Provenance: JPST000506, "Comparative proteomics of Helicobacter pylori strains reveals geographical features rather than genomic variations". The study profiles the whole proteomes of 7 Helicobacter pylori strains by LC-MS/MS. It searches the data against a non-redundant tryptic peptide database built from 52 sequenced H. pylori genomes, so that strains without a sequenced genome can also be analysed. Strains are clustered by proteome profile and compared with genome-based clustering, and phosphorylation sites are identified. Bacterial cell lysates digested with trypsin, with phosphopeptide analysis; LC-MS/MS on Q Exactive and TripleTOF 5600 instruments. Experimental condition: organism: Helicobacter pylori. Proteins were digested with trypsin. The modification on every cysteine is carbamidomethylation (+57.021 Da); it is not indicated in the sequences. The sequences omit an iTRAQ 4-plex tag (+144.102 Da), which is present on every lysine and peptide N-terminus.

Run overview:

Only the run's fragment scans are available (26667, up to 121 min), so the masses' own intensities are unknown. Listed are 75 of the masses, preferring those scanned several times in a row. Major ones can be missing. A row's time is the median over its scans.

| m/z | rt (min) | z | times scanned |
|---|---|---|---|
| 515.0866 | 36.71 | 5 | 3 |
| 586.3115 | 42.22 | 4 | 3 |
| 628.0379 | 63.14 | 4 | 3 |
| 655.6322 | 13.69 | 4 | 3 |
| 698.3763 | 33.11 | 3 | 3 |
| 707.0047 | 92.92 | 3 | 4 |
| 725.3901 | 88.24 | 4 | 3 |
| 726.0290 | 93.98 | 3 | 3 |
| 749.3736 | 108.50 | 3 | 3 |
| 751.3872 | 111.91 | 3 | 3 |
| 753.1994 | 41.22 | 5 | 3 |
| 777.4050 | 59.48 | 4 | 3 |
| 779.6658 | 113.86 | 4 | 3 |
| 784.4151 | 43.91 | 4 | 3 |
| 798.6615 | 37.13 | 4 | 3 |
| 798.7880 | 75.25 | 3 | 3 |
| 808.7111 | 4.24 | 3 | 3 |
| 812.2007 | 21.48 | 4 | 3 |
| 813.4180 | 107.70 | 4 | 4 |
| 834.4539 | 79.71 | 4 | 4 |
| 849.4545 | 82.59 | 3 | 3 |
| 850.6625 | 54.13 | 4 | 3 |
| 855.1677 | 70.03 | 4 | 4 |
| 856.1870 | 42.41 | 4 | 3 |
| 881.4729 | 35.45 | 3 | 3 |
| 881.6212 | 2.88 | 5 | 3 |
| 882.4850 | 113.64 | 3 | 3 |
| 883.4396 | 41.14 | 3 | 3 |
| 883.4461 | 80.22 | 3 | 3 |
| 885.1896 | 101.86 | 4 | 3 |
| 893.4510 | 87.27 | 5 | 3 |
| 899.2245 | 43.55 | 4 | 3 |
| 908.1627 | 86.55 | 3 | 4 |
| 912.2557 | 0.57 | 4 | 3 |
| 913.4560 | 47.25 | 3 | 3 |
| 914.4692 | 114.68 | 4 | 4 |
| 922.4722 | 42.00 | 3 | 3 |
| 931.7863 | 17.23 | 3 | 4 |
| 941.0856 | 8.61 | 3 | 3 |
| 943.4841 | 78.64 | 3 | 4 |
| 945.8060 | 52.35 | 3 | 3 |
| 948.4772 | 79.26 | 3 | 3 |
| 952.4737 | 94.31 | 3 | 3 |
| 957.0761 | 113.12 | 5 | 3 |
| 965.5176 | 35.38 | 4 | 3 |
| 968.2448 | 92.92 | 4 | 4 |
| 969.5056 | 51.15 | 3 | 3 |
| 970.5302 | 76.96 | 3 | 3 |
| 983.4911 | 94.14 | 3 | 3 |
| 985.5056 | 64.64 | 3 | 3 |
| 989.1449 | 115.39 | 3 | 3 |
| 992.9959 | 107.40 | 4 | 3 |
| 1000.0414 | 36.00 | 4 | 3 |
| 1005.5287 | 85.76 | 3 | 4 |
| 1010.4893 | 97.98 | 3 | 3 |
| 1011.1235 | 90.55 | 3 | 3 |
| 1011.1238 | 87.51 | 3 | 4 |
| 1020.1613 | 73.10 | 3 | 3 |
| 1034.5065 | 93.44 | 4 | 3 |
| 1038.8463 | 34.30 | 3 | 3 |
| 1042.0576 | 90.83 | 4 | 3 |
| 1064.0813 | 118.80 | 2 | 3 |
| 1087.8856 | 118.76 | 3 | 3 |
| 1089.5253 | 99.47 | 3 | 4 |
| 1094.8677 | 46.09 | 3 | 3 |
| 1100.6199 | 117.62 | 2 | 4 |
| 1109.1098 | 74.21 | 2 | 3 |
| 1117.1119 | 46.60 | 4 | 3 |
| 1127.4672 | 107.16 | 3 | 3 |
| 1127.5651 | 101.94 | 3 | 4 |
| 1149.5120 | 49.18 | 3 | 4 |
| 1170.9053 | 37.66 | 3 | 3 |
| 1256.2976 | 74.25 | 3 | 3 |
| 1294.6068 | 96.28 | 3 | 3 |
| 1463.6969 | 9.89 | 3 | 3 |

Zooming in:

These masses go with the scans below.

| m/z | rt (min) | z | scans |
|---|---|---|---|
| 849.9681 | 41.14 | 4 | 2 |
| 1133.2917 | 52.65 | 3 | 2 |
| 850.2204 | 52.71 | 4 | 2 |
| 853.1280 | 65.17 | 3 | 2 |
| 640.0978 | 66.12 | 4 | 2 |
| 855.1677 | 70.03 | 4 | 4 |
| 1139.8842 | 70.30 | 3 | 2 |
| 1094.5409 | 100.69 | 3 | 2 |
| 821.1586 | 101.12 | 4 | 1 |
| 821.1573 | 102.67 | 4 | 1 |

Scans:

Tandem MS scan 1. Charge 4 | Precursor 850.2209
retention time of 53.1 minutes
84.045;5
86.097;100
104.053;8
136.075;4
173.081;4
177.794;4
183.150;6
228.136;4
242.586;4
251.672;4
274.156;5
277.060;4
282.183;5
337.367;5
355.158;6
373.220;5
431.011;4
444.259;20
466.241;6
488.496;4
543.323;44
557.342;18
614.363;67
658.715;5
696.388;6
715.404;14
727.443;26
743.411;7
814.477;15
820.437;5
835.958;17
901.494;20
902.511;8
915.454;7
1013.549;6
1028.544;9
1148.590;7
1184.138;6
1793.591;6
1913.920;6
Interpreted peaks:
mz,ion
543.32,y(5)
727.44,y(7)
814.48,y(8)
901.49,y(9)
274.16,b(1)
373.22,b(2)
444.26,b(3)
557.34,b(4)
614.36,b(5)
743.41,b(6)
915.45,b(8)
1028.54,b(9)
835.96,b(14)^2+
282.18,int IAP
84.05,E-18 immonium
86.10,L/I immonium
104.05,M immonium
Best candidate: EVALGEN(+0.98)GIIEGAKPGTVLIDMSSIAPLASR
Reliability: 85%

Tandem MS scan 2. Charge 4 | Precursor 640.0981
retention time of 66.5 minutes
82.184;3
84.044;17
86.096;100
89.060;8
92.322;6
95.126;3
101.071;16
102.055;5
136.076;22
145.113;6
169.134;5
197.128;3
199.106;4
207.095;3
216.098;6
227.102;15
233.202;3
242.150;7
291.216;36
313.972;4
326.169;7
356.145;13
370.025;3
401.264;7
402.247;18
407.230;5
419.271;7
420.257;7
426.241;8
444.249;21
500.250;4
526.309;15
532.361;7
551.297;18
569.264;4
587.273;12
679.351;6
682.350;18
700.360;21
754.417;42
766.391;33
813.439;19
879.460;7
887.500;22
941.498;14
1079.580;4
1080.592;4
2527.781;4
Interpreted peaks:
mz,ion
291.22,y(1)
419.27,y(2)
532.36,y(3)
887.50,y(6)
444.25,y(6)^2+
526.31,b(5)
754.42,b(7)
1079.58,b(10)
401.26,y(2)-18
402.25,y(2)-17
169.13,int PV-28
197.13,int PV
199.11,int PE-28
227.10,int PE
242.15,int LQ
326.17,int LDP
356.15,int PEE
84.04,E-18 immonium
86.10,L/I immonium
101.07,Q immonium
102.06,E immonium
136.08,Y immonium
1080.59,b(10) M+1
Best candidate: LGPGGLDPVEVYESLPEELQK
Reliability: 90%
Another precursor seems to contribute: EPESILQVLSQMEK [z=3] - y(2) 420.26, y(3) 551.30, b(4) 587.27, y(4) 679.35, b(5) 700.36, y(5) 766.39, b(6) 813.44, b(7) 941.50

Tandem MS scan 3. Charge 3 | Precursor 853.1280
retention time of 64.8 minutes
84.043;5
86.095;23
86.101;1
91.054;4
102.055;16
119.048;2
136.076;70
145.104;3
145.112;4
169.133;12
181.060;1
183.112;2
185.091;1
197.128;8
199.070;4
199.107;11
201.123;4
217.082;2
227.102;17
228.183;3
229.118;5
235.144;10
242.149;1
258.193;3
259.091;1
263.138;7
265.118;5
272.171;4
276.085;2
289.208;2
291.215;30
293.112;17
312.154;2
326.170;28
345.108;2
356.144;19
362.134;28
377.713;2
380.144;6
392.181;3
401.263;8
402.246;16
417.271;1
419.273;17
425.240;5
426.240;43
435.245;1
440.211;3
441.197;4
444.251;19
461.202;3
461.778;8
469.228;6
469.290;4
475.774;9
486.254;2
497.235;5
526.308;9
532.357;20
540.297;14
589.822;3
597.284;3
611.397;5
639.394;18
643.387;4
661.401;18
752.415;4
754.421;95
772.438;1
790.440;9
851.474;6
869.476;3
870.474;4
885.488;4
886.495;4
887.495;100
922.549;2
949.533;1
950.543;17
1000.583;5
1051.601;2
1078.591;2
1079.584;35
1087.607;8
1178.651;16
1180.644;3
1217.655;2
Same neutral mass as scan 2, in a different charge state, but 2 min earlier. The peaks in common include that scan's b(5), b(7), b(10), y(1), y(2), y(3), y(6) and y(6)^2+.
Interpreted peaks:
mz,ion
291.22,y(1)
419.27,y(2)
532.36,y(3)
661.40,y(4)
790.44,y(5)
887.50,y(6)
444.25,y(6)^2+
1000.58,y(7)
1087.61,y(8)
258.19,b(1)
469.29,b(4)
526.31,b(5)
639.39,b(6)
754.42,b(7)
851.47,b(8)
950.54,b(9)
1079.58,b(10)
1178.65,b(11)
401.26,y(2)-18
402.25,y(2)-17
643.39,y(4)-18
772.44,y(5)-18
869.48,y(6)-18
870.47,y(6)-17
435.25,y(6)-18^2+
611.40,a(6)
922.55,a(9)
169.13,int PV-28
183.11,int SL-18
197.13,int PV
199.07,int ES-18
199.11,int PE-28
201.12,int SL
217.08,int ES
227.10,int PE
229.12,int LD
235.14,int VY-28
242.15,int LQ
259.09,int EE
263.14,int VY
265.12,int YE-28
293.11,int YE
312.15,int DPV
326.17,int LDP
356.14,int PEE
362.13,int YES-18
380.14,int YES
392.18,int EVY
425.24,int LDPV
440.21,int PGGLD
441.20,int DPVE
469.23,int LPEE
597.28,int PEELQ
84.04,E-18 immonium
86.10,L/I immonium
102.06,E immonium
136.08,Y immonium
Best candidate: LGPGGLDPVEVYESLPEELQK
Reliability: 99%

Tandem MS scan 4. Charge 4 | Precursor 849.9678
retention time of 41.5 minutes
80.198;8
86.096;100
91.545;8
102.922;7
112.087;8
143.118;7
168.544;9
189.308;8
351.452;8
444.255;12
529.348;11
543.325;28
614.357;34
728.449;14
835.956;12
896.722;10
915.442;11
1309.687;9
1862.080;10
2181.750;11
Relative to scan 1, the neutral mass is about 1.01 Da lighter. Recurring here: that scan's b(3), b(5) and y(5).
Interpreted peaks:
mz,ion
543.33,y(5)
444.26,b(3)
614.36,b(5)
1309.69,b(12)-17
86.10,L/I immonium
112.09,R-17 immonium
Best candidate: EVALGENGIIEGAKPGTVLIDMSSIAPLASR
Reliability: 60%

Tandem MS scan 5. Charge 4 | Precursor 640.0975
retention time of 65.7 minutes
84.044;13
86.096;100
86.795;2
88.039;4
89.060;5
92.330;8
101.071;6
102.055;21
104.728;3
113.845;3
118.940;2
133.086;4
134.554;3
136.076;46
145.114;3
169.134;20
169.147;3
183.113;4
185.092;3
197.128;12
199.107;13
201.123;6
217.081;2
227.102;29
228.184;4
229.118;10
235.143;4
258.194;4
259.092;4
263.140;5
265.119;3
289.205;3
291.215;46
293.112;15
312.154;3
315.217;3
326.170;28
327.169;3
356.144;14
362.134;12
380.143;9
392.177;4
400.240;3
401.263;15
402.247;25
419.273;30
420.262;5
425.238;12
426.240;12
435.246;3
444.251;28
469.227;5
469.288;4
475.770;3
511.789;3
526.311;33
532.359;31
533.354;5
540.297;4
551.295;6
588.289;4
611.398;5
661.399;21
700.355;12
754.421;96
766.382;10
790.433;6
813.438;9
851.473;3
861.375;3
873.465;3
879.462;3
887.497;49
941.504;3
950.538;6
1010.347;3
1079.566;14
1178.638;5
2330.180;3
Same neutral mass as scan 3, at another charge. The peaks in common include scan 3's b(11), y(1), y(2), y(3), y(4), y(5), y(6) and y(6)^2+.
Interpreted peaks:
mz,ion
291.22,y(1)
419.27,y(2)
532.36,y(3)
661.40,y(4)
790.43,y(5)
887.50,y(6)
444.25,y(6)^2+
258.19,b(1)
315.22,b(2)
469.29,b(4)
526.31,b(5)
754.42,b(7)
851.47,b(8)
950.54,b(9)
1178.64,b(11)
401.26,y(2)-18
402.25,y(2)-17
435.25,y(6)-18^2+
169.13,int PV-28
183.11,int SL-18
197.13,int PV
199.11,int PE-28
201.12,int SL
217.08,int ES
227.10,int PE
229.12,int LD
235.14,int VY-28
259.09,int EE
263.14,int VY
265.12,int YE-28
293.11,int YE
312.15,int DPV
326.17,int LDP
356.14,int PEE
362.13,int YES-18
380.14,int YES
425.24,int LDPV
469.23,int LPEE
84.04,E-18 immonium
86.10,L/I immonium
88.04,D immonium
101.07,Q immonium
102.06,E immonium
136.08,Y immonium
Best candidate: LGPGGLDPVEVYESLPEELQK
Reliability: 99%

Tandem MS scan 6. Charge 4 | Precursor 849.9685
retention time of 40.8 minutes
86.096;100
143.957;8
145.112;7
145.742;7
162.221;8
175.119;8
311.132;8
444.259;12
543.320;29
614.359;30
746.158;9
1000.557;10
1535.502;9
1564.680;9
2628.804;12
Relative to scan 1, this peptide measures about 1.01 Da lighter. Shared peaks include scan 1's b(3), b(5) and y(5).
Interpreted peaks:
mz,ion
175.12,y(1)
543.32,y(5)
1000.56,y(18)^2+
444.26,b(3)
614.36,b(5)
86.10,L/I immonium
Best candidate: EVALGENGIIEGAKPGTVLIDMSSIAPLASR
Reliability: 60%

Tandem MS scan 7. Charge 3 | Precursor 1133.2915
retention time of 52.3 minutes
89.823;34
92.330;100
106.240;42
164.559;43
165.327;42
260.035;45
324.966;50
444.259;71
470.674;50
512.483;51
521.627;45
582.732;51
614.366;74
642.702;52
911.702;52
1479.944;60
Interpreted peaks: no assignments
Best candidate: SPRNHLSSRPGASKVTSTITITPVTTSSAR
Reliability: 35%

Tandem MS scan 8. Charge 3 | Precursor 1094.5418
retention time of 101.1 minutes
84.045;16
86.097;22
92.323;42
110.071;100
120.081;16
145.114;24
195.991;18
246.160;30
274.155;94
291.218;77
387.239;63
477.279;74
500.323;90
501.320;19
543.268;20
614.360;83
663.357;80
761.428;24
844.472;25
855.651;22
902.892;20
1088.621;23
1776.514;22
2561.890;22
Interpreted peaks:
mz,ion
291.22,y(1)
477.28,y(3)
663.36,y(4)
274.16,b(1)
387.24,b(2)
500.32,b(3)
614.36,b(4)
761.43,b(5)
844.47,b(6)-18
246.16,a(1)
84.05,E-18 immonium
86.10,L/I immonium
110.07,H immonium
120.08,F immonium
Best candidate: ELLNFTLLSDEDHQVCEQFGVWGEK
Reliability: 90%

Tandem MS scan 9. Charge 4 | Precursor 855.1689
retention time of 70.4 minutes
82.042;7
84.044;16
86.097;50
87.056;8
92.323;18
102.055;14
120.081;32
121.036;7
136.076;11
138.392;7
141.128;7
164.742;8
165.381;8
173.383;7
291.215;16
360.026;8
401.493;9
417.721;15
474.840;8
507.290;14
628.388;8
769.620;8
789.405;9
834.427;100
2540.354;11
Interpreted peaks:
mz,ion
291.22,y(1)
507.29,y(3)
417.72,y(6)^2+
834.43,b(6)
84.04,E-18 immonium
86.10,L/I immonium
87.06,N immonium
102.06,E immonium
120.08,F immonium
Best candidate: VLTCTDLEQGPNFFLDFENAQPTESEK
Reliability: 60%

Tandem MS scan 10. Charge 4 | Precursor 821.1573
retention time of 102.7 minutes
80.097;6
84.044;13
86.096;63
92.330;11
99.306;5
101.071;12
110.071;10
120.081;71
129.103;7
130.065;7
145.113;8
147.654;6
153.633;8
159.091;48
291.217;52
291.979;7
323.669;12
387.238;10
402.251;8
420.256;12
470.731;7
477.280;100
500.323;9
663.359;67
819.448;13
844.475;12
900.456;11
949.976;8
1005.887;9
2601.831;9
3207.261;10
The same neutral mass as scan 8, in a different charge state, but 2 min later. Recurring here: scan 8's b(2), b(3), y(1), y(3) and y(4).
Interpreted peaks:
mz,ion
291.22,y(1)
420.26,y(2)
477.28,y(3)
663.36,y(4)
819.45,y(6)
387.24,b(2)
500.32,b(3)
900.46,b(14)^2+
949.98,b(15)^2+
402.25,y(2)-18
323.67,y(4)-17^2+
844.48,b(6)-18
84.04,E-18 immonium
86.10,L/I immonium
101.07,Q immonium
110.07,H immonium
120.08,F immonium
159.09,W immonium
Best candidate: ELLNFTLLSDEDHQVCEQFGVWGEK
Reliability: 90%

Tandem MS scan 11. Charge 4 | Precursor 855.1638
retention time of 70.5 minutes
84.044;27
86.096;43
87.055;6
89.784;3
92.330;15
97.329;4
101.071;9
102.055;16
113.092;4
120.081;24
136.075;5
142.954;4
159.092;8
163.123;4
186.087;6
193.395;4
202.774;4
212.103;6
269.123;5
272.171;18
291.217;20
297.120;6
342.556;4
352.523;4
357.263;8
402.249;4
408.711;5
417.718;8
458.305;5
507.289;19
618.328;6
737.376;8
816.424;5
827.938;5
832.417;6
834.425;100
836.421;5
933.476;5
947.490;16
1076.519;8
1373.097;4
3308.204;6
Interpreted peaks:
mz,ion
291.22,y(1)
507.29,y(3)
737.38,y(5)
417.72,y(6)^2+
357.26,b(2)
458.31,b(3)
618.33,b(4)
834.43,b(6)
947.49,b(7)
402.25,y(2)-18
816.42,y(6)-18
408.71,y(6)-18^2+
186.09,int QG
212.10,int PN
269.12,int GPN
84.04,E-18 immonium
86.10,L/I immonium
87.06,N immonium
101.07,Q immonium
102.06,E immonium
120.08,F immonium
Best candidate: VLTCTDLEQGPNFFLDFENAQPTESEK
Reliability: 90%

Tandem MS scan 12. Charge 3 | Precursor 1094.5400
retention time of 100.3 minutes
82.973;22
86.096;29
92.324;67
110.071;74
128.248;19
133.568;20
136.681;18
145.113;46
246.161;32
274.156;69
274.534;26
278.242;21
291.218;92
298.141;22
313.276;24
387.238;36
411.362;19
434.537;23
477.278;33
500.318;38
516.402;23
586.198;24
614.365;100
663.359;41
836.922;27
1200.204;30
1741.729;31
Same neutral mass as scan 10, in a different charge state, but 2 min earlier. The peaks in common include that scan's b(2), b(3), y(1), y(3) and y(4).
Interpreted peaks:
mz,ion
291.22,y(1)
477.28,y(3)
663.36,y(4)
274.16,b(1)
387.24,b(2)
500.32,b(3)
614.37,b(4)
246.16,a(1)
86.10,L/I immonium
110.07,H immonium
Best candidate: ELLNFTLLSDEDHQVCEQFGVWGEK
Reliability: 90%

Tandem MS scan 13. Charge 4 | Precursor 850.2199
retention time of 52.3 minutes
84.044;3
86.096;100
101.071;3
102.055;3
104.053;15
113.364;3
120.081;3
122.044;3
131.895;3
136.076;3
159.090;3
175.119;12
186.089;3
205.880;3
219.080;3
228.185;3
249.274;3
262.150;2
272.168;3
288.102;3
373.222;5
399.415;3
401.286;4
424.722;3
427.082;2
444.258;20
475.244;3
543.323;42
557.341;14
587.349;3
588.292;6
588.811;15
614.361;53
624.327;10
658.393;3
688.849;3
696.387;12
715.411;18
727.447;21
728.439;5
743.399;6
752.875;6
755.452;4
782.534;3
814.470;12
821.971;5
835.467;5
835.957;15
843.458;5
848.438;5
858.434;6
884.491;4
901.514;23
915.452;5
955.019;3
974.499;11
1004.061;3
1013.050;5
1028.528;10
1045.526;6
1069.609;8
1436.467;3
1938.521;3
Same precursor as scan 1. Shared peaks include scan 1's b(6), b(8), b(9), b(14)^2+, y(5), y(7), y(8) and y(9).
Interpreted peaks:
mz,ion
175.12,y(1)
262.15,y(2)
543.32,y(5)
272.17,y(5)^2+
727.45,y(7)
814.47,y(8)
901.51,y(9)
373.22,b(2)
444.26,b(3)
557.34,b(4)
614.36,b(5)
743.40,b(6)
858.43,b(7)
915.45,b(8)
1028.53,b(9)
835.96,b(14)^2+
884.49,b(15)^2+
1013.05,b(18)^2+
1069.61,b(19)^2+
955.02,b(17)-17^2+
1004.06,b(18)-18^2+
715.41,a(6)
219.08,int MS
84.04,E-18 immonium
86.10,L/I immonium
102.06,E immonium
104.05,M immonium
Best candidate: EVALGEN(+0.98)GIIEGAKPGTVLIDMSSIAPLASR
Reliability: 99%

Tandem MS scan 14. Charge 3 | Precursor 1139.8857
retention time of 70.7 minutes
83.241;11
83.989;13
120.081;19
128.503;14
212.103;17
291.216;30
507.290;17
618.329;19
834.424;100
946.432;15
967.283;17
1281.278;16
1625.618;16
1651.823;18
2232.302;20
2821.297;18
Same neutral mass as scan 11, at another charge and at about the same time. Shared peaks include that scan's b(4), b(6), y(1) and y(3).
Interpreted peaks:
mz,ion
291.22,y(1)
507.29,y(3)
1651.82,y(13)
618.33,b(4)
834.42,b(6)
212.10,int PN
120.08,F immonium
Best candidate: VLTCTDLEQGPNFFLDFENAQPTESEK
Reliability: 60%

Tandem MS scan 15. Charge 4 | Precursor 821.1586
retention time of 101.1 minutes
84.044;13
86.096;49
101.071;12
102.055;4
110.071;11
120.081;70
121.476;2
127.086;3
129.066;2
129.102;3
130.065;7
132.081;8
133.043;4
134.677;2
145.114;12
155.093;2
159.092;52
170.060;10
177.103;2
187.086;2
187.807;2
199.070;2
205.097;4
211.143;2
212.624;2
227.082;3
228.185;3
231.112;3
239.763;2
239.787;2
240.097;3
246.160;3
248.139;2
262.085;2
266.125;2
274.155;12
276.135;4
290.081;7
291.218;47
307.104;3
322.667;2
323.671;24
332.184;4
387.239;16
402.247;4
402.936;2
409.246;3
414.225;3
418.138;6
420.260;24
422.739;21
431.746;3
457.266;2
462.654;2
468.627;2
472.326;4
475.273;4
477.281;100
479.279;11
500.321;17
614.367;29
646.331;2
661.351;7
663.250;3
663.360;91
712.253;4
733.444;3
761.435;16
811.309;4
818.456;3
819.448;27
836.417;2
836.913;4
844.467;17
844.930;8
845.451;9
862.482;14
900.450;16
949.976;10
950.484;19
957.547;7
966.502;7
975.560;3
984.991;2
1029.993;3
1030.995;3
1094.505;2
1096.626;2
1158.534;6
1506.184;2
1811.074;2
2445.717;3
Same neutral mass as scan 8, at another charge and at about the same time. Shared peaks include that scan's b(1), b(2), b(3), b(4), b(5), y(1), y(3) and y(4).
Interpreted peaks:
mz,ion
291.22,y(1)
420.26,y(2)
477.28,y(3)
663.36,y(4)
332.18,y(4)^2+
819.45,y(6)
966.50,y(7)
274.16,b(1)
387.24,b(2)
500.32,b(3)
614.37,b(4)
761.44,b(5)
862.48,b(6)
975.56,b(7)
836.42,b(13)^2+
900.45,b(14)^2+
949.98,b(15)^2+
1029.99,b(16)^2+
1094.51,b(17)^2+
1158.53,b(18)^2+
402.25,y(2)-18
646.33,y(4)-17
323.67,y(4)-17^2+
844.47,b(6)-18
845.45,b(6)-17
957.55,b(7)-18
246.16,a(1)
472.33,a(3)
177.10,int FG-28
205.10,int FG
248.14,int QF-28
262.09,int CE-28
266.13,int HQ
276.14,int QF
290.08,int CE
418.14,int CEQ
84.04,E-18 immonium
86.10,L/I immonium
101.07,Q immonium
102.06,E immonium
110.07,H immonium
120.08,F immonium
133.04,C(cam) immonium
159.09,W immonium
836.91,b(13)^2+ M+1
950.48,b(15)^2+ M+1
Best candidate: ELLNFTLLSDEDHQVCEQFGVWGEK
Reliability: 99%

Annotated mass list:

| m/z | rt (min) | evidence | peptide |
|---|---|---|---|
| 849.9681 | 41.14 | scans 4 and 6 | EVALGENGIIEGAKPGTVLIDMSSIAPLASR (uncertain) |
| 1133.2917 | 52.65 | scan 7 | SPRNHLSSRPGASKVTSTITITPVTTSSAR (only a guess) |
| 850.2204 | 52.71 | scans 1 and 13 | EVALGEN(+0.98)GIIEGAKPGTVLIDMSSIAPLASR |
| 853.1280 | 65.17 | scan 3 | LGPGGLDPVEVYESLPEELQK |
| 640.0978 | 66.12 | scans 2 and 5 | LGPGGLDPVEVYESLPEELQK |
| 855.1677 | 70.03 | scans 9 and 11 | VLTCTDLEQGPNFFLDFENAQPTESEK |
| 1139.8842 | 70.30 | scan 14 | VLTCTDLEQGPNFFLDFENAQPTESEK (uncertain) |
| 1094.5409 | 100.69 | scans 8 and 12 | ELLNFTLLSDEDHQVCEQFGVWGEK |
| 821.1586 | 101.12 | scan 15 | ELLNFTLLSDEDHQVCEQFGVWGEK |
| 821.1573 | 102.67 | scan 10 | ELLNFTLLSDEDHQVCEQFGVWGEK |